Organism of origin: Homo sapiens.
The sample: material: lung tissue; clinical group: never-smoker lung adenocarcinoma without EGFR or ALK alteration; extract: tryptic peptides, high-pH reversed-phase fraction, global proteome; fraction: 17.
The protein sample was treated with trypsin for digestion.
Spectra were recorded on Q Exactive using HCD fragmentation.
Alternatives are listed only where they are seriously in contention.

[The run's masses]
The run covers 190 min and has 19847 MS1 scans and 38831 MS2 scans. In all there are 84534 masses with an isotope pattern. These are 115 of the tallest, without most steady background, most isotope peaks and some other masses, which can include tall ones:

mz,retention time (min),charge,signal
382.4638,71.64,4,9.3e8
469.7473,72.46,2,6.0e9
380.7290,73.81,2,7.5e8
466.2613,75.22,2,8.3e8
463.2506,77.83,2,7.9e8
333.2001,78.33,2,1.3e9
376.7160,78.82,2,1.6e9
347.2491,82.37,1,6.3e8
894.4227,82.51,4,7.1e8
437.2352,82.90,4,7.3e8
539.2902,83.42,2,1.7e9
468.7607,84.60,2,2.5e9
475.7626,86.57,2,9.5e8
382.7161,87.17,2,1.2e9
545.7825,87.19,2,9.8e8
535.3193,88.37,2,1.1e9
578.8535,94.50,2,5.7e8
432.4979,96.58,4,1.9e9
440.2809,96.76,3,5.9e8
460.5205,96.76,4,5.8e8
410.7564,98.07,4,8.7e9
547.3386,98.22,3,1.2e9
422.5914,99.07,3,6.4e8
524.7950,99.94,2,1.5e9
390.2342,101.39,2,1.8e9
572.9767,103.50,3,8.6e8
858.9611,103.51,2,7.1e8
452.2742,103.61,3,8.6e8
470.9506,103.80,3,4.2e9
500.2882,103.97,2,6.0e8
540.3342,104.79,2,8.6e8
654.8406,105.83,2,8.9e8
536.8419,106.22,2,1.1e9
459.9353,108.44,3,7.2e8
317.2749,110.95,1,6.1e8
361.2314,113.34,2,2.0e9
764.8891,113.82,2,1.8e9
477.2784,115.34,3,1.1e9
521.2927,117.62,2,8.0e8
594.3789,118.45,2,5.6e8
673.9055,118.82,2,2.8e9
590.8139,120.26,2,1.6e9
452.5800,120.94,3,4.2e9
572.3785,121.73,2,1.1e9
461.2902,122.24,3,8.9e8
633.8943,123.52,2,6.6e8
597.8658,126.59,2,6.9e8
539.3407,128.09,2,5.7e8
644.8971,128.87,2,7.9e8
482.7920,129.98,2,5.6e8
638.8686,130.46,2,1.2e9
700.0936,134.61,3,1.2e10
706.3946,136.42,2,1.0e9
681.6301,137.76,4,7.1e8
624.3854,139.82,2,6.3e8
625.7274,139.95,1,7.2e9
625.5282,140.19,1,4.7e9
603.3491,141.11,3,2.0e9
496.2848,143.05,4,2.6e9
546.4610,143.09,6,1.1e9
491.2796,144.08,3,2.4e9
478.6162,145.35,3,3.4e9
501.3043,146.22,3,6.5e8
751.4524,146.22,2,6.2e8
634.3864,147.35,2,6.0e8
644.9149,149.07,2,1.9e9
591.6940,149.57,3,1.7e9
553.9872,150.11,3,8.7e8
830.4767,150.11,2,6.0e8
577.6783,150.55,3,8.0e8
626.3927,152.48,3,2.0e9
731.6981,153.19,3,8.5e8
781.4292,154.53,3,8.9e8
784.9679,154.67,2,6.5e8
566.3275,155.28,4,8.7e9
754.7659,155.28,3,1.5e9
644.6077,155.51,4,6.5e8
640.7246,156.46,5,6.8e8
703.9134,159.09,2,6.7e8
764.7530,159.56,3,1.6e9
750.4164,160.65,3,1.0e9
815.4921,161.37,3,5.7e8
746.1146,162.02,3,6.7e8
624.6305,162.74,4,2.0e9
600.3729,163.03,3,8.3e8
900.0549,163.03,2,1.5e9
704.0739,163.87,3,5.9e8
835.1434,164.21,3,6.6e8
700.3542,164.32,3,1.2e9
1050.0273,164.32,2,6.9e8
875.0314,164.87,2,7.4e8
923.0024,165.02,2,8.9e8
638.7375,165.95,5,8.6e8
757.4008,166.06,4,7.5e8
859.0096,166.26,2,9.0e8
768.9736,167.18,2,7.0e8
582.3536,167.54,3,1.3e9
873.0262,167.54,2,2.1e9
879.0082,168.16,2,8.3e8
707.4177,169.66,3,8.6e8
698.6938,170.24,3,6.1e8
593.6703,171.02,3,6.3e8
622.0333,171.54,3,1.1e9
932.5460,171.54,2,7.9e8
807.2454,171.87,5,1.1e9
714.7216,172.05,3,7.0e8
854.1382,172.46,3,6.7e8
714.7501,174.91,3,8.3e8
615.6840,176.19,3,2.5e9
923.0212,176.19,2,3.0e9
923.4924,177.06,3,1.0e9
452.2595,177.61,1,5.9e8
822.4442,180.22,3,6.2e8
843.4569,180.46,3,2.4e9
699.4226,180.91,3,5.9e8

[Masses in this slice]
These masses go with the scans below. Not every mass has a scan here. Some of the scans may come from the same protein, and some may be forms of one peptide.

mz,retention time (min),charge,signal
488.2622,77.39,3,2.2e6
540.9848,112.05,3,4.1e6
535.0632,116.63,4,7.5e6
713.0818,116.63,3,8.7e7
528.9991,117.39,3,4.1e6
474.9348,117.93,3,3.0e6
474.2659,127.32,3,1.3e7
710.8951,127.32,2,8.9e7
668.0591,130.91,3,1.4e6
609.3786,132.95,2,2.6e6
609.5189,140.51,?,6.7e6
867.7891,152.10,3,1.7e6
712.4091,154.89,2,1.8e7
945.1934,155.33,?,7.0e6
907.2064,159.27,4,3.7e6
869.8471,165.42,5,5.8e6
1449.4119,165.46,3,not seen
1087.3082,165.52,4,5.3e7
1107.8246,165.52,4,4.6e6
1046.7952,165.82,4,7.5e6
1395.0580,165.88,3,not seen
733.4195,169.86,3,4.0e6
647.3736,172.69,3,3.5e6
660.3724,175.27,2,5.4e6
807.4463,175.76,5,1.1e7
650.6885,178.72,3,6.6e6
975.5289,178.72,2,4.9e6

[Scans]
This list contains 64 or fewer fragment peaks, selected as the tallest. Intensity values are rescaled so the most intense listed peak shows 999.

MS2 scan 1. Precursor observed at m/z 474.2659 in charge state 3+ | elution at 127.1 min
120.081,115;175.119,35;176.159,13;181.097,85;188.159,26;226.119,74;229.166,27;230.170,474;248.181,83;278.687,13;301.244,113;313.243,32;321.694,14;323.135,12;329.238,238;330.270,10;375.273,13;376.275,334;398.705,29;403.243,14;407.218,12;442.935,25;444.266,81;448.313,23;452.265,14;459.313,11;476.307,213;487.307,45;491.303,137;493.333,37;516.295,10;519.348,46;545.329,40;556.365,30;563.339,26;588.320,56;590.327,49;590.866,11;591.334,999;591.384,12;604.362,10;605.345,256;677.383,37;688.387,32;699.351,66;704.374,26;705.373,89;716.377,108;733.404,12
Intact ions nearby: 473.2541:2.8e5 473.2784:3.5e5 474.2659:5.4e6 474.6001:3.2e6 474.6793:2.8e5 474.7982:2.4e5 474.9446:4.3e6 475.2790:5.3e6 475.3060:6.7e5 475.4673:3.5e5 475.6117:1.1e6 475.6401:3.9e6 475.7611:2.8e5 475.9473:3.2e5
Proposed sequence: [+229.1629]-VFDPQNDK[+229.1629]
Estimated probability: 0.99
Not ruled out: n/a
From: Actin-related protein 2/3 complex subunit 3 (ARPC3, O15145)
What each peak is: F immonium at 120.081 | internal PQ at 226.119 | intact tag at 230.170 | a1 at 301.244 | b1 at 329.238 | y1 at 376.275 | y5-NH3^2+ at 407.218 | a2 at 448.313 | b2 at 476.307 | y2 at 491.303 | a3 at 563.339 | y3-NH3 at 588.320 | b3 at 591.334 | y3 at 605.345 | b4 at 688.387 | y4-NH3 at 716.377 | y4 at 733.404

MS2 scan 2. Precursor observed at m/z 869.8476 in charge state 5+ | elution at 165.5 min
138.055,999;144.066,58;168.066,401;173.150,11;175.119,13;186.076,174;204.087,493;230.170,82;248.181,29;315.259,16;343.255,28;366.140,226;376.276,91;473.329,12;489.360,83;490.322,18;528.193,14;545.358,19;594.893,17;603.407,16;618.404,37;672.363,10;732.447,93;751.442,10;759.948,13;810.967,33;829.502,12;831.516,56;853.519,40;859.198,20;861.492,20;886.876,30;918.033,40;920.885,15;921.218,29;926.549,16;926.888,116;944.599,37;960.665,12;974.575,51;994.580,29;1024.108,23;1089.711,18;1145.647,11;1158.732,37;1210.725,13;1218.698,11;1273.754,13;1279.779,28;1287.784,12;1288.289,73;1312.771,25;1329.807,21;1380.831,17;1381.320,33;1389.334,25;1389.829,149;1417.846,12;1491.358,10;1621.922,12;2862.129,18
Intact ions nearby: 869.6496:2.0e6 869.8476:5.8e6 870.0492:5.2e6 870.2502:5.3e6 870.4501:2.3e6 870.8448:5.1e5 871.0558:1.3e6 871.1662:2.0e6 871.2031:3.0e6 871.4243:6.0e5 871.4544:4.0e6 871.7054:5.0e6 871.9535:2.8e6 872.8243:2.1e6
Proposed sequence: [+229.1629]-IFLK[+229.1629]EVN[+1768.6395]DTLLVNELK[+229.1629] with an M+1 precursor
Estimated probability: 0.90
Not ruled out: n/a
From: Periostin (POSTN, Q15063)
What each peak is: ox HexNAc fragment at 138.055 | ox HexNAc fragment at 144.066 | ox HexNAc-2H2O at 168.066 | ox HexNAc-H2O at 186.076 | ox HexNAc at 204.087 | intact tag at 230.170 | a1 at 315.259 | b1 at 343.255 | ox HexHexNAc at 366.140 | y1 at 376.276 | y2 at 489.360 | b2 at 490.322 | ox Hex2HexNAc at 528.193 | b5^2+ at 545.358 | b6^2+ at 594.893 | b3 at 603.407 | y3 at 618.404 | y4 at 732.447 | b9-NH3^2+ at 751.442 | b9^2+ at 759.948 | y5 at 831.516 | Y0^3+ at 859.198 | Y1^3+ at 926.888 | y6 at 944.599 | b4 at 960.665 | Y2^3+ at 994.580 | b5 at 1089.711 | y8 at 1158.732 | y9 at 1273.754 | Y0^2+ at 1288.289 | Y1^2+ at 1389.829 | b8 at 1417.846 | Y2^2+ at 1491.358

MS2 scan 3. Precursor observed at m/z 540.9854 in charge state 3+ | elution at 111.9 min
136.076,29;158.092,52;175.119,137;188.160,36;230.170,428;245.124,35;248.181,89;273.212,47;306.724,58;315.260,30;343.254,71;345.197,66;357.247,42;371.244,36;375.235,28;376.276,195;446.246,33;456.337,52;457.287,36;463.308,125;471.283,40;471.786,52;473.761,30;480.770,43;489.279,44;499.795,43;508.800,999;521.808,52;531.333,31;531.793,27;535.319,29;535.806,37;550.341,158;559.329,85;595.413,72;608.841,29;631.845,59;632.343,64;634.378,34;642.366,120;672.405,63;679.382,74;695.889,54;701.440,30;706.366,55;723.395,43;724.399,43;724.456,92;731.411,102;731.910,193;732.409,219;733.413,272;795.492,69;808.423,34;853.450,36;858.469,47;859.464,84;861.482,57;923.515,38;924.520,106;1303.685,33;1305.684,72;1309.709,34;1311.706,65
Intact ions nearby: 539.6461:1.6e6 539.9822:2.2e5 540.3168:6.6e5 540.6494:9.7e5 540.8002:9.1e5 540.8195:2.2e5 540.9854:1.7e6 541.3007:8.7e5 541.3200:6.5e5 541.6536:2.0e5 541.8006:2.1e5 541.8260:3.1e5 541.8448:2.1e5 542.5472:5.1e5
Proposed sequence: [+229.1629]-LLREAEESSK[+229.1629] with an M+1 precursor
Estimated probability: 0.99
Not ruled out: n/a
From: Signal recognition particle receptor subunit alpha (SRPRA, P08240)
What each peak is: intact tag at 230.170 | b3^2+ at 306.724 | a1 at 315.260 | b1 at 343.254 | b4^2+ at 371.244 | y1 at 376.276 | b2 at 456.337 | y2 at 463.308 | b6^2+ at 471.283 | b6^2+ iso1 at 471.786 | b7^2+ at 535.806 | y3 at 550.341 | b3-NH3 at 595.413 | y4 at 679.382 | b4-NH3 at 724.456 | b5-NH3 at 795.492 | y5 at 808.423

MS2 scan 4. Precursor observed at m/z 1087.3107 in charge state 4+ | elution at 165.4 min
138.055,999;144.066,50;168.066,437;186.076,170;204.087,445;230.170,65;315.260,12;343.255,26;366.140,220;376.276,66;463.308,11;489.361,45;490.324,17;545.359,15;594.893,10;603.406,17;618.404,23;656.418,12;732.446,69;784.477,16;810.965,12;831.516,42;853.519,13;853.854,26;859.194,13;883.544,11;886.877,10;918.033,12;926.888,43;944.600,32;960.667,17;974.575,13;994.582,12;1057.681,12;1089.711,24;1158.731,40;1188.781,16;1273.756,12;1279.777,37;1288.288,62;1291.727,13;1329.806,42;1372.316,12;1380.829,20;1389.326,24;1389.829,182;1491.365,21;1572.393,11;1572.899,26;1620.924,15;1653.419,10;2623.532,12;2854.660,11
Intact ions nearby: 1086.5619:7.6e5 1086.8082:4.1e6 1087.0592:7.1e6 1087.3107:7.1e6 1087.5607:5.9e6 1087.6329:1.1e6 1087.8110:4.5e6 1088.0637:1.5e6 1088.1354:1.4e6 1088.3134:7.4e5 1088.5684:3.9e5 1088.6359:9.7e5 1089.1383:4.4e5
Proposed sequence: [+229.1629]-IFLK[+229.1629]EVNDTLLVNELK[+229.1629], glycosylated (about 1769 Da of glycan, composition uncertain), taking the precursor as the M+2 isotope peak
Estimated probability: 0.90
Not ruled out: n/a
From: Periostin (POSTN, Q15063)
What each peak is: ox HexNAc fragment at 138.055 | ox HexNAc fragment at 144.066 | ox HexNAc-2H2O at 168.066 | ox HexNAc-H2O at 186.076 | ox HexNAc at 204.087 | intact tag at 230.170 | a1 at 315.260 | b1 at 343.255 | ox HexHexNAc at 366.140 | y1 at 376.276 | y2 at 489.361 | b2 at 490.324 | b5^2+ at 545.359 | b6^2+ at 594.893 | b3 at 603.406 | y3 at 618.404 | y4 at 732.446 | y5 at 831.516 | Y0^3+ at 859.194 | Y1^3+ at 926.888 | y6 at 944.600 | b4 at 960.667 | Y2^3+ at 994.582 | y7 at 1057.681 | b5 at 1089.711 | y8 at 1158.731 | b6 at 1188.781 | y9 at 1273.756 | Y0^2+ at 1288.288 | Y1^2+ at 1389.829 | Y2^2+ at 1491.365 | Y3^2+ at 1572.393 | Y3^2+ iso1 at 1572.899 | Y4^2+ at 1653.419

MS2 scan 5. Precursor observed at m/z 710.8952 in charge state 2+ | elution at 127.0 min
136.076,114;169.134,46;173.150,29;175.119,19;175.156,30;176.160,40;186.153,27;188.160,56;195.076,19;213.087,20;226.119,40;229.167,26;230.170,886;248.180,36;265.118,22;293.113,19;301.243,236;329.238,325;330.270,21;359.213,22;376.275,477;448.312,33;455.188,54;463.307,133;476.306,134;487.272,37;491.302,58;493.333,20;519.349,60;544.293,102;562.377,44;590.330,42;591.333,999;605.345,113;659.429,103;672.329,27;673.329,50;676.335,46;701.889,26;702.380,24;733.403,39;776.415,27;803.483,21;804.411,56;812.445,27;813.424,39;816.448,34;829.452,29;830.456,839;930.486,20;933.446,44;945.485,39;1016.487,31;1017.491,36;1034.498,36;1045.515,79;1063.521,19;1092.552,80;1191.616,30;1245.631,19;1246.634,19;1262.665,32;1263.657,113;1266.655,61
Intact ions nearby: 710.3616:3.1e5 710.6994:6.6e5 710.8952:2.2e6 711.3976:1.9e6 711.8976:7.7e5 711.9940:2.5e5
The same neutral mass as scan 1, in a different charge state and at about the same time. Recurring here: scan 1's b1, b2, b3, y1, y2, y3 and y4.
Proposed sequence: [+229.1629]-VFDPQNDK[+229.1629]
Estimated probability: 0.99
Not ruled out: n/a
From: Actin-related protein 2/3 complex subunit 3 (ARPC3, O15145)
What each peak is: internal DP at 213.087 | internal PQ at 226.119 | intact tag at 230.170 | a1 at 301.243 | b1 at 329.238 | y1 at 376.275 | a2 at 448.312 | internal DPQN at 455.188 | b2 at 476.306 | y2 at 491.302 | b3 at 591.333 | y3 at 605.345 | precursor-H2O^2+ at 701.889 | precursor-NH3^2+ at 702.380 | y4 at 733.403 | y5-H2O at 812.445 | y5-NH3 at 813.424 | b5 at 816.448 | y5 at 830.456 | b6 at 930.486 | y6 at 945.485 | b7 at 1045.515 | y7 at 1092.552

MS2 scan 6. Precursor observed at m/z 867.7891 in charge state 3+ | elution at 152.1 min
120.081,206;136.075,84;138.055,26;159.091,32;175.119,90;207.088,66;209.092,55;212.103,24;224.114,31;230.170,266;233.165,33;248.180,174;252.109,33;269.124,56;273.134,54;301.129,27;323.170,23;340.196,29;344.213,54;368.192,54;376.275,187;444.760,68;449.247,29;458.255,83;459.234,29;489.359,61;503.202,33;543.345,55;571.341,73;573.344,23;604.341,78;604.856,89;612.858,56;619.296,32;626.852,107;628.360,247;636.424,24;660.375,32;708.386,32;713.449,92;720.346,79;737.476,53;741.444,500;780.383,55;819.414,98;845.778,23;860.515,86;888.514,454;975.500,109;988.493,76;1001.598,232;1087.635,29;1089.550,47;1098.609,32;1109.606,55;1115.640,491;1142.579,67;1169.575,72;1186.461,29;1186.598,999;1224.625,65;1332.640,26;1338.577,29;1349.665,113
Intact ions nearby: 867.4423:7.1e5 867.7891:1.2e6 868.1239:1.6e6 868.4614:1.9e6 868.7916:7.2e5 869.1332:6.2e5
Proposed sequence: [+229.1629]-NNLGLFINHYPNGVVTVNC[+57.0215]AR
Estimated probability: 0.99
Not ruled out: n/a
From: Periostin (POSTN, Q15063)
What each peak is: F immonium at 120.081 | Y immonium at 136.075 | y1 at 175.119 | internal PN at 212.103 | internal NH-CO at 224.114 | intact tag at 230.170 | internal NH at 252.109 | internal PNG at 269.124 | internal HY-CO at 273.134 | internal HY at 301.129 | b1 at 344.213 | internal PNGV at 368.192 | b2 at 458.255 | y4-NH3 at 503.202 | a3 at 543.345 | b3 at 571.341 | y5 at 619.296 | b9^2+ at 626.852 | b4 at 628.360 | b10^2+ at 708.386 | a5 at 713.449 | y6 at 720.346 | b5 at 741.444 | y7 at 819.414 | a6 at 860.515 | b6 at 888.514 | y9 at 975.500 | b7 at 1001.598 | y10 at 1089.550 | b8 at 1115.640 | y11-NH3 at 1169.575 | y11 at 1186.598 | y12-NH3 at 1332.640 | y12 at 1349.665

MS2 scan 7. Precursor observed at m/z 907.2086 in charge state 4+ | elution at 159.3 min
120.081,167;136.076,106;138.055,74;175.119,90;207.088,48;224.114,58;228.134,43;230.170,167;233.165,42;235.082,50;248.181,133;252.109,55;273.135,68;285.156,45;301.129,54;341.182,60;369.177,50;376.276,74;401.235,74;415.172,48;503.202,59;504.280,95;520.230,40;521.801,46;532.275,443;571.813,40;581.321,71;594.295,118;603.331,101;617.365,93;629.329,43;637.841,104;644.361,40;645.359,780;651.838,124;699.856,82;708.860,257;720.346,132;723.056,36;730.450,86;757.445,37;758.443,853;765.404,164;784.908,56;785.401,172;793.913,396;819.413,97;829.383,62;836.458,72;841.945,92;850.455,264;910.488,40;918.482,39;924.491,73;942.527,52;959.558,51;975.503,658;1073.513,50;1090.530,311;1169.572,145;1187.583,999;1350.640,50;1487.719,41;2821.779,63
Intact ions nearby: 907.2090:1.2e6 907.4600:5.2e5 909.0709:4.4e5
Proposed sequence: [+229.1629]-NGMIIPSM[+15.9949]YNNLGLFINHYPN[+0.9840]GVVTVNC[+57.0215]AR with an M+1 precursor
Estimated probability: 0.90
Not ruled out: n/a
From: Periostin (POSTN, Q15063)
What each peak is: F immonium at 120.081 | Y immonium at 136.076 | y1 at 175.119 | internal NH-CO at 224.114 | internal NL at 228.134 | intact tag at 230.170 | internal NH at 252.109 | internal HY-CO at 273.135 | internal NLG at 285.156 | internal HY at 301.129 | internal PN[+0.9840]GV at 369.177 | b2 at 401.235 | internal NHY at 415.172 | y4-NH3 at 503.202 | a3 at 504.280 | y4 at 520.230 | b3 at 532.275 | y11^2+ at 594.295 | a4 at 617.365 | b4 at 645.359 | y6 at 720.346 | a5 at 730.450 | b5 at 758.443 | y7 at 819.413 | y8 at 918.482 | b7 at 942.527 | y9 at 975.503 | y10-NH3 at 1073.513 | y10 at 1090.530 | y11-H2O at 1169.572 | y11 at 1187.583 | y12 at 1350.640 | y13 at 1487.719

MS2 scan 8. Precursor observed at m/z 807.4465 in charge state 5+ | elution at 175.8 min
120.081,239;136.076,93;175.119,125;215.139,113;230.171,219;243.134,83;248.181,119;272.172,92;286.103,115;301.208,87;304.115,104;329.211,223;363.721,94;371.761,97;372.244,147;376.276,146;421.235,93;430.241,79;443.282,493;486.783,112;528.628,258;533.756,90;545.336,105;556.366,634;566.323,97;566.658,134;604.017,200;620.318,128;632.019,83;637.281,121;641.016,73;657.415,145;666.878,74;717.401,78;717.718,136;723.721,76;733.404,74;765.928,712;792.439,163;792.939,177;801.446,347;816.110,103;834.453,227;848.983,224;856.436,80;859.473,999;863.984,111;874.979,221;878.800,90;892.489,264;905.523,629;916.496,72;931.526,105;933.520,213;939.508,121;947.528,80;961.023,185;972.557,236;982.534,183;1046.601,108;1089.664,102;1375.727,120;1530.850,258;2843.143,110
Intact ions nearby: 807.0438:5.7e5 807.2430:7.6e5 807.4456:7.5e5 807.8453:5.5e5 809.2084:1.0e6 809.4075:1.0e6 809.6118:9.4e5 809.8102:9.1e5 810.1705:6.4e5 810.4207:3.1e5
Proposed sequence: [+229.1629]-AAAITSDILEALGRDGHFTLFAPTNEAFEK[+229.1629]LPR with an M+3 precursor
Estimated probability: 0.99
Not ruled out: n/a
From: Periostin (POSTN, Q15063)
What each peak is: F immonium at 120.081 | y1 at 175.119 | internal IT at 215.139 | intact tag at 230.171 | internal LE at 243.134 | y2 at 272.172 | internal TSD-H2O at 286.103 | b1 at 301.208 | internal TSD at 304.115 | y4^2+ at 371.761 | b2 at 372.244 | b3 at 443.282 | y7^2+ at 545.336 | b4 at 556.366 | b17^3+ at 641.016 | b5 at 657.415 | y9^2+ at 666.878 | y10^2+ at 717.401 | b19^3+ at 723.721 | y11^2+ at 765.928 | y12-H2O^2+ at 792.439 | y12-NH3^2+ at 792.939 | y12^2+ at 801.446 | b7 at 859.473 | b15^2+ at 863.984 | y13^2+ at 874.979 | b16^2+ at 892.489 | y14^2+ at 931.526 | y23^3+ at 939.508 | b17^2+ at 961.023 | b8 at 972.557 | y7 at 1089.664 | y11 at 1530.850

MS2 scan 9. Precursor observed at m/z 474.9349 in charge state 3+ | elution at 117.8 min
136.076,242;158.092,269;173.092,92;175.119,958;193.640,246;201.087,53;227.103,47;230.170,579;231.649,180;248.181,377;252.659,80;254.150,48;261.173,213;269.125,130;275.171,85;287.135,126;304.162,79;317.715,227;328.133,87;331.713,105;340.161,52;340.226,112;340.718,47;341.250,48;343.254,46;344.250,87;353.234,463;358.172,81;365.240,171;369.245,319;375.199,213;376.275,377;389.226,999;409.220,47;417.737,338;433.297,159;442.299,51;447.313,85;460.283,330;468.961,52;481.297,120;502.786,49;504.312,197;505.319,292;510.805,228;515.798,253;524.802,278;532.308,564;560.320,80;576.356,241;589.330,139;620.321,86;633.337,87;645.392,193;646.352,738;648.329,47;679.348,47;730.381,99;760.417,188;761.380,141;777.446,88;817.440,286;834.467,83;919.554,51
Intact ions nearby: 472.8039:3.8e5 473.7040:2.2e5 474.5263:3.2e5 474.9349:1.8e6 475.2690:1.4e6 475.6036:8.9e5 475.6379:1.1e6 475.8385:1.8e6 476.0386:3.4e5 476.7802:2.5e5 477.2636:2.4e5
Proposed sequence: [+229.1629]-RYLDGLTAER
Estimated probability: 0.99
Not ruled out: n/a
From: Keratin, type II cytoskeletal 2 epidermal (KRT2, P35908) (or a close relative), a common contaminant
What each peak is: Y immonium at 136.076 | y1-NH3 at 158.092 | internal TA at 173.092 | y1 at 175.119 | b1^2+ at 193.640 | internal AE at 201.087 | intact tag at 230.170 | b2^2+ at 275.171 | y2-NH3 at 287.135 | y2 at 304.162 | b3^2+ at 331.713 | y3-NH3 at 358.172 | y3 at 375.199 | b4^2+ at 389.226 | b5-NH3^2+ at 409.220 | b5^2+ at 417.737 | b7-H2O^2+ at 515.798 | b7^2+ at 524.802 | b2-NH3 at 532.308 | b8^2+ at 560.320 | y5 at 589.330 | b3-NH3 at 645.392 | y6 at 646.352 | b4-NH3 at 760.417 | y7 at 761.380 | b4 at 777.446 | b5-NH3 at 817.440 | b5 at 834.467

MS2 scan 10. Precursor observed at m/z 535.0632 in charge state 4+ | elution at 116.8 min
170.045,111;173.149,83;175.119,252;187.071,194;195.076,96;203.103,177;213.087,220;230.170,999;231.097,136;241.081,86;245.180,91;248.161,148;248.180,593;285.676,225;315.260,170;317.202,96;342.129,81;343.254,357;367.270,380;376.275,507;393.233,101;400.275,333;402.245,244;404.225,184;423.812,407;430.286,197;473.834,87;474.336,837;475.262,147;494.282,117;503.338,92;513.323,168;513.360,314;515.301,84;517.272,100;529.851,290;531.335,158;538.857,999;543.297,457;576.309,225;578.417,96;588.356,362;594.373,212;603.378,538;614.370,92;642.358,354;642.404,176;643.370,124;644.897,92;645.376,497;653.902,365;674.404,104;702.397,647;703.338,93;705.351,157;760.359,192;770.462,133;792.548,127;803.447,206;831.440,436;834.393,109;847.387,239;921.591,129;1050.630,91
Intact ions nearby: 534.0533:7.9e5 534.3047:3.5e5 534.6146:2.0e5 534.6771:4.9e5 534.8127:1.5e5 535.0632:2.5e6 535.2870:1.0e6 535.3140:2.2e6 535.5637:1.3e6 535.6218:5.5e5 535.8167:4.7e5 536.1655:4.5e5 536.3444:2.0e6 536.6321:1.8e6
Proposed sequence: [+229.1629]-ISTGGGETEETLK[+229.1629]K[+229.1629]
Estimated probability: 0.99
Not ruled out: n/a
From: Periostin (POSTN, Q15063)
What each peak is: internal GE at 187.071 | internal ET-CO at 203.103 | internal ET-H2O at 213.087 | intact tag at 230.170 | internal ET at 231.097 | y2^3+ at 245.180 | a1 at 315.260 | b1 at 343.254 | y2^2+ at 367.270 | y1 at 376.275 | y3^2+ at 423.812 | b2 at 430.286 | y4^2+ at 474.336 | a3 at 503.338 | b3-H2O at 513.323 | y5-H2O^2+ at 529.851 | b3 at 531.335 | y5^2+ at 538.857 | b4 at 588.356 | y6-H2O^2+ at 594.373 | y6^2+ at 603.378 | y7-H2O^2+ at 644.897 | b5 at 645.376 | y7^2+ at 653.902 | a6 at 674.404 | b6 at 702.397 | a7 at 803.447 | b7 at 831.440

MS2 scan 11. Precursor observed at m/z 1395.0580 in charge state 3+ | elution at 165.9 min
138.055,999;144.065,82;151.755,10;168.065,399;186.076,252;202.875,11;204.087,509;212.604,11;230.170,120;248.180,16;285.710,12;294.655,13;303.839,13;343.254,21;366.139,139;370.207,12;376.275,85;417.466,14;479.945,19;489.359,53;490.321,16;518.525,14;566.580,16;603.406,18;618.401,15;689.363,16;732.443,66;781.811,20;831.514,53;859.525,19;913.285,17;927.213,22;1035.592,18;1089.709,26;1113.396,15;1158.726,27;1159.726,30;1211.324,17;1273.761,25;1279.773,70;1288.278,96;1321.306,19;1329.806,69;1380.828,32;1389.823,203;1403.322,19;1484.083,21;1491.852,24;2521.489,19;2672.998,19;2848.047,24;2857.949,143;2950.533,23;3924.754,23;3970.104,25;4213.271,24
Proposed sequence: [+229.1629]-IFLK[+229.1629]EVNDTLLVNELK[+229.1629] plus an N-glycan near 1607 Da; its composition is open, taking the precursor as the M+1 isotope peak
Estimated probability: 0.90
Not ruled out: n/a
From: Periostin (POSTN, Q15063)
What each peak is: ox HexNAc fragment at 138.055 | ox HexNAc fragment at 144.065 | ox HexNAc-2H2O at 168.065 | ox HexNAc-H2O at 186.076 | ox HexNAc at 204.087 | intact tag at 230.170 | b1 at 343.254 | ox HexHexNAc at 366.139 | y1 at 376.275 | y2 at 489.359 | b2 at 490.321 | b3 at 603.406 | y3 at 618.401 | y4 at 732.443 | y5 at 831.514 | b14-NH3^2+ at 1035.592 | b5 at 1089.709 | y8 at 1158.726 | y8 iso1 at 1159.726 | y9 at 1273.761 | Y0^2+ at 1288.278 | Y1^2+ at 1389.823

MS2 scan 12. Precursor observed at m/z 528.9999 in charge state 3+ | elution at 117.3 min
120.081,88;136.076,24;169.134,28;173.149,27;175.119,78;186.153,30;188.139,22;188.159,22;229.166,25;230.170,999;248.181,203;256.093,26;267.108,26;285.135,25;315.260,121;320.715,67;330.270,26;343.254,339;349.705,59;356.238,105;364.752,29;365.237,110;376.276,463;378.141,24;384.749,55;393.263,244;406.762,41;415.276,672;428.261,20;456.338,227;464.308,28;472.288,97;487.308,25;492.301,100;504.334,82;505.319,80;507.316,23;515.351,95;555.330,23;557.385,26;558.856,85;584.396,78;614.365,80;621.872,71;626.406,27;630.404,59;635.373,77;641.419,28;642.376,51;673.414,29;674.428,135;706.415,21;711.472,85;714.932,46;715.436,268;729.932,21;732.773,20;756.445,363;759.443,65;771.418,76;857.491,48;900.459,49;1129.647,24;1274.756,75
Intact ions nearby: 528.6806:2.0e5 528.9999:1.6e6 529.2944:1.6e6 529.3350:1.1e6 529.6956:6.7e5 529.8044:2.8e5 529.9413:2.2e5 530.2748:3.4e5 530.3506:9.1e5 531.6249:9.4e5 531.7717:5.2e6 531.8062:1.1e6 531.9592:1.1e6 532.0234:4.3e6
Proposed sequence: [+229.1629]-LLQGDTPVRK[+229.1629]
Estimated probability: 0.99
Not ruled out: n/a
From: Periostin (POSTN, Q15063)
What each peak is: intact tag at 230.170 | a1 at 315.260 | b1 at 343.254 | y4-NH3^2+ at 356.238 | y4^2+ at 364.752 | y1 at 376.276 | y5-NH3^2+ at 406.762 | y5^2+ at 415.276 | b2 at 456.338 | y2-NH3 at 515.351 | b3 at 584.396 | y9^2+ at 621.872 | b4 at 641.419 | y4-NH3 at 711.472 | b5 at 756.445 | b6 at 857.491 | y8 at 1129.647

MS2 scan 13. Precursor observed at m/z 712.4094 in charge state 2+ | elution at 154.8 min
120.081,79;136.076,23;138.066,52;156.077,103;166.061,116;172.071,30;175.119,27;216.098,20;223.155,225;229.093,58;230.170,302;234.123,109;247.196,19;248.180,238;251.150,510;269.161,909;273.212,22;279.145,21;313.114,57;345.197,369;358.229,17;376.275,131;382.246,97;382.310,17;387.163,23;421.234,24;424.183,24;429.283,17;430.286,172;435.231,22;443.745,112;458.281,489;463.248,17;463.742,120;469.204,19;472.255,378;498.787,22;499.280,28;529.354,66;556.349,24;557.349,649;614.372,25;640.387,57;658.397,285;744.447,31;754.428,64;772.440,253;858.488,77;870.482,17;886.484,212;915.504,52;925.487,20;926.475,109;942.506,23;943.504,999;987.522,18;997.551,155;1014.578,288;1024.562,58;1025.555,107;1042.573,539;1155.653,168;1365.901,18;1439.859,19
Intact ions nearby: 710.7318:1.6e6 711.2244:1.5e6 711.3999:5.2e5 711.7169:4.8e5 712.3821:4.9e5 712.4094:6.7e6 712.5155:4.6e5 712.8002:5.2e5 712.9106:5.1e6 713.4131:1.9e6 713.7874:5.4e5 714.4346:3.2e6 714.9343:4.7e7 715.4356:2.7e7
Proposed sequence: [+229.1629]-DIVTNNGVIHL
Estimated probability: 0.99
Not ruled out: n/a
From: Periostin (POSTN, Q15063)
What each peak is: internal NG at 172.071 | internal TN at 216.098 | internal NN at 229.093 | intact tag at 230.170 | y2-H2O at 251.150 | y2 at 269.161 | b1 at 345.197 | y3 at 382.246 | internal TNNG at 387.163 | a2 at 430.286 | b2 at 458.281 | a3 at 529.354 | b3 at 557.349 | b4-H2O at 640.387 | b4 at 658.397 | a5 at 744.447 | b5-H2O at 754.428 | b5 at 772.440 | a6 at 858.488 | b6 at 886.484 | a7 at 915.504 | b7-H2O at 925.487 | b7-NH3 at 926.475 | b7 at 943.504 | a8 at 1014.578 | b8-H2O at 1024.562 | b8-NH3 at 1025.555 | b8 at 1042.573 | b9 at 1155.653

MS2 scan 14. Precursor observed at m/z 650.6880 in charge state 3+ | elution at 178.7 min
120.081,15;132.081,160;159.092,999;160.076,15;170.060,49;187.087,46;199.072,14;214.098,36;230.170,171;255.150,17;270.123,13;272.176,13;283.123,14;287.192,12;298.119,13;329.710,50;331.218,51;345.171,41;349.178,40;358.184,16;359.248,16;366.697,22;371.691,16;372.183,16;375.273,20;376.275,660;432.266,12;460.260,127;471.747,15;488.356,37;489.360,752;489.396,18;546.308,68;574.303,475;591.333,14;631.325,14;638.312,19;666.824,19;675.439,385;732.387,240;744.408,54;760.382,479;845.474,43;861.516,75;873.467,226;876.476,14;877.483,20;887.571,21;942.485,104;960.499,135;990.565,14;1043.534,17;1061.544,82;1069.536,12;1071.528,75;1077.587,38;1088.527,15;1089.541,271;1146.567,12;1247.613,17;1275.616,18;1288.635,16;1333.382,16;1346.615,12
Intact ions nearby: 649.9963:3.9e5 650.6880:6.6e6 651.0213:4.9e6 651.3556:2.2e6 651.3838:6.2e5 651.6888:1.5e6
Proposed sequence: [+229.1629]-TENWLSEWWLK[+229.1629]
Estimated probability: 0.99
Not ruled out: n/a
From: Carnitine O-acetyltransferase (CRAT, P43155)
What each peak is: W immonium at 159.092 | intact tag at 230.170 | y3-NH3^2+ at 329.710 | b1 at 331.218 | y1-NH3 at 359.248 | y1 at 376.275 | a2 at 432.266 | b2 at 460.260 | y2 at 489.360 | a3 at 546.308 | b3 at 574.303 | y3 at 675.439 | a4 at 732.387 | b4 at 760.382 | a5 at 845.474 | y4 at 861.516 | b5 at 873.467 | b6-H2O at 942.485 | b6 at 960.499 | y5 at 990.565 | a7 at 1061.544 | b7-H2O at 1071.528 | y6 at 1077.587 | b7 at 1089.541 | b8 at 1275.616

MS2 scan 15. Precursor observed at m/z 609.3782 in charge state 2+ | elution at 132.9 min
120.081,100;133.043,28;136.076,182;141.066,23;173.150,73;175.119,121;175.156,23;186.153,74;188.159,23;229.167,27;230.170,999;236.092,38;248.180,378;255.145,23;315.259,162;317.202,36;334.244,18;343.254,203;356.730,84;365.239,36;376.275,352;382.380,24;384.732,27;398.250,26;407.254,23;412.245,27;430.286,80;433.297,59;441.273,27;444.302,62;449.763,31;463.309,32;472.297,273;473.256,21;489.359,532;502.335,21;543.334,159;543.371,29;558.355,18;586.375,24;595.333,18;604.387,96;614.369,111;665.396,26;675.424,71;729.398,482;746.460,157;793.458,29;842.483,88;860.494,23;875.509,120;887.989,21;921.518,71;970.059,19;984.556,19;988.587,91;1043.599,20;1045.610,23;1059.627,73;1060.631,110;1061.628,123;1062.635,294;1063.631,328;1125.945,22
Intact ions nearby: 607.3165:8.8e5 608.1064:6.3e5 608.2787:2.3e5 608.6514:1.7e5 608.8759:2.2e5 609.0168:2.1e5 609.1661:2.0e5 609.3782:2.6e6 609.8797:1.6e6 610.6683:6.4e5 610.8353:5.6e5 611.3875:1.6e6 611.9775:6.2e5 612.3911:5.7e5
Proposed sequence: [+229.1629]-LEAADLK[+229.1629]
Estimated probability: 0.99
Not ruled out: n/a
From: Periostin (POSTN, Q15063)
What each peak is: intact tag at 230.170 | a1 at 315.259 | b1 at 343.254 | y1 at 376.275 | a2 at 444.302 | b2 at 472.297 | y2 at 489.359 | b3 at 543.334 | y3-H2O at 586.375 | y3 at 604.387 | b4 at 614.369 | y4 at 675.424 | b5 at 729.398 | y5 at 746.460 | b6 at 842.483 | y6 at 875.509

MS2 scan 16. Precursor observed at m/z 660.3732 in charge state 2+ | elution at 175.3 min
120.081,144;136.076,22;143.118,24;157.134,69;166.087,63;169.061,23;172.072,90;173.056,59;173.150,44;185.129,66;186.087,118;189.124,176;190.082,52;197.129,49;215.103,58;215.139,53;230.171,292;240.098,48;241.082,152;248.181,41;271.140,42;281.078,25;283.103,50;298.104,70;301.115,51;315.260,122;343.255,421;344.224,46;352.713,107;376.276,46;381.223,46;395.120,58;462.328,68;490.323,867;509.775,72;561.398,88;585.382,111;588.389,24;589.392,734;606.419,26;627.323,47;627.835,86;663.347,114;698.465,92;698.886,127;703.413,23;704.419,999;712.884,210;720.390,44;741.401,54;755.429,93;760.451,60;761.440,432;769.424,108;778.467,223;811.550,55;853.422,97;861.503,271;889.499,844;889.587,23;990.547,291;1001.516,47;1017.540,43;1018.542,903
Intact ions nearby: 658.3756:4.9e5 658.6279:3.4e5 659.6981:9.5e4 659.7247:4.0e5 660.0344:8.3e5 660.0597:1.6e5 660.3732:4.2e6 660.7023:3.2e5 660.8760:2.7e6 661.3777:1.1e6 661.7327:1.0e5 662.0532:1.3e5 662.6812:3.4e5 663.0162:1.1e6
Proposed sequence: [+229.1629]-LFVDGQEIAV
Estimated probability: 0.99
Not ruled out: n/a
From: Glutathione synthetase (GSS, P48637)
What each peak is: F immonium at 120.081 | internal IA-CO at 157.134 | internal DG at 173.056 | internal IA at 185.129 | internal GQ at 186.087 | y2 at 189.124 | internal VD at 215.103 | intact tag at 230.171 | internal DGQ at 301.115 | a1 at 315.260 | b1 at 343.255 | a2 at 462.328 | b2 at 490.323 | a3 at 561.398 | b3 at 589.392 | b4 at 704.419 | b5 at 761.440 | a6 at 861.503 | b6 at 889.499 | a7 at 990.547 | b7-NH3 at 1001.516 | b7 at 1018.542

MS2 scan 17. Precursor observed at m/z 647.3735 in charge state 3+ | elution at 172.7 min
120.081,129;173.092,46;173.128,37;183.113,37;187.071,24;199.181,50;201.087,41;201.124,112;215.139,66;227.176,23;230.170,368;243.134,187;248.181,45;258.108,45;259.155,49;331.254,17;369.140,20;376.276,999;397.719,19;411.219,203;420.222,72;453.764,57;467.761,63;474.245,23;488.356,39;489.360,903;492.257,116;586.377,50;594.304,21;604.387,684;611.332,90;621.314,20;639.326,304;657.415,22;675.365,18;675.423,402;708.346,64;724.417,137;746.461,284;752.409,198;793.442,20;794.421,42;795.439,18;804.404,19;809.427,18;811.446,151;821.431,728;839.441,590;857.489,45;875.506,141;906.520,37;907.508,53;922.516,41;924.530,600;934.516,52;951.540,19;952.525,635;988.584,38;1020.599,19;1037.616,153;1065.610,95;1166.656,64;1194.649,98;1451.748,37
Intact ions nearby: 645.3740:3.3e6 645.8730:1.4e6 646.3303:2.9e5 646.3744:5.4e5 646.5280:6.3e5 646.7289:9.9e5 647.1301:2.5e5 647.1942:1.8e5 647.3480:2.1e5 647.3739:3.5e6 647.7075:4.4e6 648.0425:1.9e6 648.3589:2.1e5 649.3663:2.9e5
Compared with scan 15, the neutral mass is about 722.36 Da heavier. The peaks in common include that scan's y1, y2, y3, y4, y5 and y6. Shifted by that mass: that scan's b1 to 1065.610 (b9 here), b2 to 1194.649 (b10 here), b5 to 1451.748 (b13 here).
Proposed sequence: RFSTFLSLLEAADLK[+229.1629]
Estimated probability: 0.99
Not ruled out: n/a
From: Periostin (POSTN, Q15063)
What each peak is: F immonium at 120.081 | internal EA-CO at 173.092 | internal LS-CO at 173.128 | internal LS-H2O at 183.113 | internal AD at 187.071 | internal LL-CO at 199.181 | internal EA at 201.087 | internal LS at 201.124 | internal LE-CO at 215.139 | internal LL at 227.176 | intact tag at 230.170 | internal LE at 243.134 | internal AAD at 258.108 | y1 at 376.276 | b7-H2O^2+ at 411.219 | b7^2+ at 420.222 | b8-H2O^2+ at 467.761 | b4-H2O at 474.245 | y2 at 489.360 | b4 at 492.257 | y3-H2O at 586.377 | y3 at 604.387 | a5 at 611.332 | b5-H2O at 621.314 | b5 at 639.326 | y4-H2O at 657.415 | y4 at 675.423 | a6 at 724.417 | y5 at 746.461 | b6 at 752.409 | a7 at 811.446 | b7-H2O at 821.431 | b7 at 839.441 | y6-H2O at 857.489 | y6 at 875.506 | a8 at 924.530 | b8-H2O at 934.516 | b8 at 952.525 | y7 at 988.584 | a9 at 1037.616 | b9 at 1065.610 | a10 at 1166.656 | b10 at 1194.649 | b13 at 1451.748

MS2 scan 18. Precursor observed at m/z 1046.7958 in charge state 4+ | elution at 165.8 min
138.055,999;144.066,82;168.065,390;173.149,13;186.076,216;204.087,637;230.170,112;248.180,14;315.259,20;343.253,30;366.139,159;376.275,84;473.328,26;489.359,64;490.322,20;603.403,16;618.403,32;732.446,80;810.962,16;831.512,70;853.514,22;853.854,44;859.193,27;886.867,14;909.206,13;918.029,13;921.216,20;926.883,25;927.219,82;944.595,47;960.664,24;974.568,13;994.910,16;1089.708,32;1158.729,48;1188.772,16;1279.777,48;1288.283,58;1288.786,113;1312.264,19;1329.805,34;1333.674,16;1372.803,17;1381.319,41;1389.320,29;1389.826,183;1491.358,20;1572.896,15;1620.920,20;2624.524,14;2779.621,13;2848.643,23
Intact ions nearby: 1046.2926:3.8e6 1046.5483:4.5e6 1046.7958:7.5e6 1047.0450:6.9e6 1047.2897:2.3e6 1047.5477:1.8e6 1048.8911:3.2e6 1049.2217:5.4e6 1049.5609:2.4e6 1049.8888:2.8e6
Proposed sequence: [+229.1629]-IFLK[+229.1629]EVNDTLLVNELK[+229.1629] plus an N-glycan near 1607 Da; its composition is open, taking the precursor as the M+2 isotope peak
Estimated probability: 0.90
Not ruled out: n/a
From: Periostin (POSTN, Q15063)
What each peak is: ox HexNAc fragment at 138.055 | ox HexNAc fragment at 144.066 | ox HexNAc-2H2O at 168.065 | ox HexNAc-H2O at 186.076 | ox HexNAc at 204.087 | intact tag at 230.170 | a1 at 315.259 | b1 at 343.253 | ox HexHexNAc at 366.139 | y1 at 376.275 | y2 at 489.359 | b2 at 490.322 | b3 at 603.403 | y3 at 618.403 | y4 at 732.446 | y5 at 831.512 | Y0^3+ at 859.193 | Y1^3+ at 926.883 | y6 at 944.595 | b4 at 960.664 | b5 at 1089.708 | y8 at 1158.729 | b6 at 1188.772 | Y0^2+ at 1288.283 | Y0^2+ iso1 at 1288.786 | Y1^2+ at 1389.826 | Y2^2+ at 1491.358

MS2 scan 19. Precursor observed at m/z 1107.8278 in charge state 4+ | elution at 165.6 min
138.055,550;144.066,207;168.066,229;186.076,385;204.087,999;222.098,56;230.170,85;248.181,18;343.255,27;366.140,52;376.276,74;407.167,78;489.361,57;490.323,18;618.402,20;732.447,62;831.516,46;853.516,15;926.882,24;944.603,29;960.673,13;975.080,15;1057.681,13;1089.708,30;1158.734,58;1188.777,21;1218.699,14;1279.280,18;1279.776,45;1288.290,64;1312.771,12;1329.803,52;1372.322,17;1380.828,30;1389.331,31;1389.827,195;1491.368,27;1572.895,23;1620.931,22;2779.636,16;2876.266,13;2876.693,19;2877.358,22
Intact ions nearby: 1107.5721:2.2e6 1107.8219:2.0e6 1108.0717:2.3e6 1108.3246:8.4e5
Proposed sequence: [+229.1629]-IFLK[+229.1629]EVNDTLLVNELK[+229.1629] with an N-glycan of about 1851 Da, composition not settled, taking the precursor as the M+2 isotope peak
Estimated probability: 0.90
Not ruled out: n/a
From: Periostin (POSTN, Q15063)
What each peak is: ox HexNAc fragment at 138.055 | ox HexNAc fragment at 144.066 | ox HexNAc-2H2O at 168.066 | ox HexNAc-H2O at 186.076 | ox HexNAc at 204.087 | intact tag at 230.170 | b1 at 343.255 | ox HexHexNAc at 366.140 | y1 at 376.276 | y2 at 489.361 | b2 at 490.323 | y3 at 618.402 | y4 at 732.447 | y5 at 831.516 | Y1^3+ at 926.882 | y6 at 944.603 | b4 at 960.673 | y7 at 1057.681 | b5 at 1089.708 | y8 at 1158.734 | b6 at 1188.777 | Y0^2+ at 1288.290 | Y1^2+ at 1389.827 | Y2^2+ at 1491.368

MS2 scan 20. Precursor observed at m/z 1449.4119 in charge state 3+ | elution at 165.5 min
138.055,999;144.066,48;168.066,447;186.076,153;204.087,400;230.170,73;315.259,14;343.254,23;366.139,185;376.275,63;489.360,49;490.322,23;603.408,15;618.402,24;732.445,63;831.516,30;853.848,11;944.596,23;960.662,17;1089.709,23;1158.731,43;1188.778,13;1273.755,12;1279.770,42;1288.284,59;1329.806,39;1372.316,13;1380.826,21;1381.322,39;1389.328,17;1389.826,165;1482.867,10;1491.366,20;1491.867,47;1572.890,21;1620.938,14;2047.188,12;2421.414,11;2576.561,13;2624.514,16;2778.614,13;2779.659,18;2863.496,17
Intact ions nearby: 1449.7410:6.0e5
Proposed sequence: [+229.1629]-IFLK[+229.1629]EVNDTLLVNELK[+229.1629] carrying about 1769 Da of N-glycan of unsettled composition, taking the precursor as the M+2 isotope peak
Estimated probability: 0.90
Not ruled out: n/a
From: Periostin (POSTN, Q15063)
What each peak is: ox HexNAc fragment at 138.055 | ox HexNAc fragment at 144.066 | ox HexNAc-2H2O at 168.066 | ox HexNAc-H2O at 186.076 | ox HexNAc at 204.087 | intact tag at 230.170 | a1 at 315.259 | b1 at 343.254 | ox HexHexNAc at 366.139 | y1 at 376.275 | y2 at 489.360 | b2 at 490.322 | b3 at 603.408 | y3 at 618.402 | y4 at 732.445 | y5 at 831.516 | y6 at 944.596 | b4 at 960.662 | b5 at 1089.709 | y8 at 1158.731 | b6 at 1188.778 | y9 at 1273.755 | Y0^2+ at 1288.284 | Y1^2+ at 1389.826 | Y2^2+ at 1491.366 | Y2^2+ iso1 at 1491.867

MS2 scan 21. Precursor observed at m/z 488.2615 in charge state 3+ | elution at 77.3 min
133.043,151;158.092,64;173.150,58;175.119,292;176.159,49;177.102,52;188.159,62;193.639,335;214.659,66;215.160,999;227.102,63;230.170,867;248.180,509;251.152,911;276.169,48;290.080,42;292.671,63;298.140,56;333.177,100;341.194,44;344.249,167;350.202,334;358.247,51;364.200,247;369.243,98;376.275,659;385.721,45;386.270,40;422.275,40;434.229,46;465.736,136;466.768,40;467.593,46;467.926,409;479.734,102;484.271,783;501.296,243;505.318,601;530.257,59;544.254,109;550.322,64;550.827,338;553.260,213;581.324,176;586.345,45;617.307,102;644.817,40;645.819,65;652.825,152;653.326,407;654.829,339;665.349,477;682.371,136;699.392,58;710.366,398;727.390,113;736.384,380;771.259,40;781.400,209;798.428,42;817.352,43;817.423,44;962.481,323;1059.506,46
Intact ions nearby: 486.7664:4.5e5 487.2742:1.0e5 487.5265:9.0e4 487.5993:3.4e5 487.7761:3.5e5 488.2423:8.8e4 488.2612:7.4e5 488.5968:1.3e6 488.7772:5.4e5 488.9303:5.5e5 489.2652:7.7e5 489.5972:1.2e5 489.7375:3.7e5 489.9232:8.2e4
Proposed sequence: [+229.1629]-RDPEAC[+57.0215]EK[+229.1629]
Estimated probability: 0.99
Not ruled out: n/a
From: Transducin beta-like protein 3 (TBL3, Q12788)
What each peak is: C(cam) immonium at 133.043 | b1^2+ at 193.639 | internal PE at 227.102 | intact tag at 230.170 | b2^2+ at 251.152 | internal C[+57.0215]E at 290.080 | internal PEA at 298.140 | y3^2+ at 333.177 | b4^2+ at 364.200 | y1 at 376.275 | b1 at 386.270 | b6^2+ at 479.734 | b2-NH3 at 484.271 | b2 at 501.296 | y2 at 505.318 | y7-H2O^2+ at 530.257 | b7^2+ at 544.254 | b3-NH3 at 581.324 | y3 at 665.349 | b4-NH3 at 710.366 | b4 at 727.390 | y4 at 736.384 | b5-NH3 at 781.400 | b5 at 798.428 | y6 at 962.481

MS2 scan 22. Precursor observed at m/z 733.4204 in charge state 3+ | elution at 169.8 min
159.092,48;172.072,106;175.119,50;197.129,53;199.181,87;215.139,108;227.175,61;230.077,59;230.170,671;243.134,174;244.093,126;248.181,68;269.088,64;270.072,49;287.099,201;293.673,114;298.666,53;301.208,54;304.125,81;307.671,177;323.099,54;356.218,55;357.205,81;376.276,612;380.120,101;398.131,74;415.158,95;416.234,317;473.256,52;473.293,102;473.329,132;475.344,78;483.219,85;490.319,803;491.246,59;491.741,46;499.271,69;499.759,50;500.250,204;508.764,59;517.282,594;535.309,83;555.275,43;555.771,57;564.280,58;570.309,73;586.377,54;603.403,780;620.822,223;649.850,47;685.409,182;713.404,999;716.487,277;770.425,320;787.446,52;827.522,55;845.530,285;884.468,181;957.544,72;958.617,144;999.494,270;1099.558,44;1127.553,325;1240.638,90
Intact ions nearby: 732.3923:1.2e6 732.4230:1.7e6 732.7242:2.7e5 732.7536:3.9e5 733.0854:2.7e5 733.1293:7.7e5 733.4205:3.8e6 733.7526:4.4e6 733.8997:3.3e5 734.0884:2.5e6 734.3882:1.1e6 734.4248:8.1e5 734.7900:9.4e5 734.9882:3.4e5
Proposed sequence: [+229.1629]-ADTPVGNDQLLEILNK[+229.1629]
Estimated probability: 0.99
Not ruled out: n/a
From: Periostin (POSTN, Q15063)
What each peak is: internal GN at 172.072 | internal PV at 197.129 | internal LL-CO at 199.181 | internal LE-CO at 215.139 | internal LL at 227.175 | internal ND at 230.077 | intact tag at 230.170 | internal LE at 243.134 | internal DQ at 244.093 | internal GND at 287.099 | b1 at 301.208 | internal LLE at 356.218 | y1 at 376.276 | internal GNDQ at 415.158 | b2 at 416.234 | y2-NH3 at 473.293 | internal PVGND at 483.219 | y2 at 490.319 | b3-H2O at 499.271 | b3 at 517.282 | y3-NH3 at 586.377 | y3 at 603.403 | a5 at 685.409 | b5 at 713.404 | y4 at 716.487 | b6 at 770.425 | y5-H2O at 827.522 | y5 at 845.530 | b7 at 884.468 | y6 at 958.617 | b8 at 999.494 | a9 at 1099.558 | b9 at 1127.553 | b10 at 1240.638

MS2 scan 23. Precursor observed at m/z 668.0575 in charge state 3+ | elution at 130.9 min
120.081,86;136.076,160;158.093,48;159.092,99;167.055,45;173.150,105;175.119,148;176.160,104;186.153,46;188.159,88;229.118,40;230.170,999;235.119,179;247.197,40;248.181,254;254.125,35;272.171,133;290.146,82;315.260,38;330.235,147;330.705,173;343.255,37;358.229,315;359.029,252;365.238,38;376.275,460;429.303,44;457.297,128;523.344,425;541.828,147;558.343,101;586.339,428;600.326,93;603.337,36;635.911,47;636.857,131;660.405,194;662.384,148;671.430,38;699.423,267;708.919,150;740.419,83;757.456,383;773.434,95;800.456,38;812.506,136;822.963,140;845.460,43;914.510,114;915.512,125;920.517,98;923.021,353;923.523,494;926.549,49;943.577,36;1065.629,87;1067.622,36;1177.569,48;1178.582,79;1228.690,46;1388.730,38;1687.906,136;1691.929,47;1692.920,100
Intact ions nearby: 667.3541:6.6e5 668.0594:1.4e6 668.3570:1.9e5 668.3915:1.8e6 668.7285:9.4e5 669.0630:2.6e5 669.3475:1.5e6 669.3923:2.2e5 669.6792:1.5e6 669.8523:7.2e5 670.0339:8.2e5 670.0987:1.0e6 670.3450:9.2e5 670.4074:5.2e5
Proposed sequence: [+229.1629]-QVEILNRYPHFK[+229.1629]
Estimated probability: 0.99
Not ruled out: n/a
From: Epoxide hydrolase 1 (EPHX1, P07099)
What each peak is: F immonium at 120.081 | Y immonium at 136.076 | internal VE at 229.118 | intact tag at 230.170 | internal PH at 235.119 | a1 at 330.235 | y3^2+ at 330.705 | b1 at 358.229 | y1 at 376.275 | a2 at 429.303 | b2 at 457.297 | y2 at 523.344 | b7^2+ at 541.828 | a3 at 558.343 | b3 at 586.339 | y3 at 660.405 | precursor-NH3^3+ at 662.384 | a4 at 671.430 | b4 at 699.423 | y9^2+ at 708.919 | b10^2+ at 740.419 | y4 at 757.456 | y10^2+ at 773.434 | b5 at 812.506 | y5 at 920.517 | b6 at 926.549 | b7-NH3 at 1065.629 | b8-NH3 at 1228.690

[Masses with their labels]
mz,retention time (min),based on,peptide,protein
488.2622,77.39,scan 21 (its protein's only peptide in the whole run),[+229.1629]-RDPEAC[+57.0215]EK[+229.1629],TBL3 (rests on one peptide)
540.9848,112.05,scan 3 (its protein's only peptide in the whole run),[+229.1629]-LLREAEESSK[+229.1629] with an M+1 precursor,SRPRA (rests on one peptide)
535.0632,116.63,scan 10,[+229.1629]-ISTGGGETEETLK[+229.1629]K[+229.1629],POSTN
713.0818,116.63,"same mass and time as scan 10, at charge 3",[+229.1629]-ISTGGGETEETLK[+229.1629]K[+229.1629],POSTN
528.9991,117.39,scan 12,[+229.1629]-LLQGDTPVRK[+229.1629],POSTN
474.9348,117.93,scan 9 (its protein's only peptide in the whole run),[+229.1629]-RYLDGLTAER,"KRT2 (or a close relative), a contaminant (rests on one peptide)"
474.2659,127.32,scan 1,[+229.1629]-VFDPQNDK[+229.1629],ARPC3
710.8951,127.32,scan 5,[+229.1629]-VFDPQNDK[+229.1629],ARPC3
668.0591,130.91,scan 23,[+229.1629]-QVEILNRYPHFK[+229.1629],EPHX1
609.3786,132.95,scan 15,[+229.1629]-LEAADLK[+229.1629],POSTN
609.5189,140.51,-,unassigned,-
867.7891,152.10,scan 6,[+229.1629]-NNLGLFINHYPNGVVTVNC[+57.0215]AR,POSTN
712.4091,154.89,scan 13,[+229.1629]-DIVTNNGVIHL,POSTN
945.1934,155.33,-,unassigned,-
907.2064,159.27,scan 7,[+229.1629]-NGMIIPSM[+15.9949]YNNLGLFINHYPN[+0.9840]GVVTVNC[+57.0215]AR with an M+1 precursor,POSTN
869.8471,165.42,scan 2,[+229.1629]-IFLK[+229.1629]EVN[+1768.6395]DTLLVNELK[+229.1629] with an M+1 precursor,POSTN
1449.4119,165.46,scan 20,"[+229.1629]-IFLK[+229.1629]EVNDTLLVNELK[+229.1629] plus an N-glycan near 1769 Da; its composition is open, taking the precursor as the M+2 isotope peak",POSTN
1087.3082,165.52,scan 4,"[+229.1629]-IFLK[+229.1629]EVNDTLLVNELK[+229.1629] carrying about 1769 Da of N-glycan of unsettled composition, taking the precursor as the M+2 isotope peak",POSTN
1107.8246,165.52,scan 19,"[+229.1629]-IFLK[+229.1629]EVNDTLLVNELK[+229.1629] with an N-glycan of about 1851 Da, composition not settled, taking the precursor as the M+2 isotope peak",POSTN
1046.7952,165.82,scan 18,"[+229.1629]-IFLK[+229.1629]EVNDTLLVNELK[+229.1629], glycosylated (about 1607 Da of glycan, composition uncertain), taking the precursor as the M+2 isotope peak",POSTN
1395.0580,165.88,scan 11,"[+229.1629]-IFLK[+229.1629]EVNDTLLVNELK[+229.1629] carrying about 1607 Da of N-glycan of unsettled composition, taking the precursor as the M+1 isotope peak",POSTN
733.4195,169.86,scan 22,[+229.1629]-ADTPVGNDQLLEILNK[+229.1629],POSTN
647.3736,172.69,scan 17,RFSTFLSLLEAADLK[+229.1629],POSTN
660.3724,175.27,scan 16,[+229.1629]-LFVDGQEIAV,GSS
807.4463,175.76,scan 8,[+229.1629]-AAAITSDILEALGRDGHFTLFAPTNEAFEK[+229.1629]LPR with an M+3 precursor,POSTN
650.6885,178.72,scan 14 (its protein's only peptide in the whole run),[+229.1629]-TENWLSEWWLK[+229.1629],CRAT (rests on one peptide)
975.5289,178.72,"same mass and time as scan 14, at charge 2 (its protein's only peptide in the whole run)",[+229.1629]-TENWLSEWWLK[+229.1629],CRAT (rests on one peptide)

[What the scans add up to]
- Scans 2, 4, 6, 7, 8, 10, 11, 12, 13, 15, 17, 18, 19, 20 and 22: 10 peptides of Periostin (POSTN, Q15063). These scans cover residues 181-210, 252-284, 350-360, 508-522, 593-608, 631-646, 765-778 and 807-816 of its 836 residues.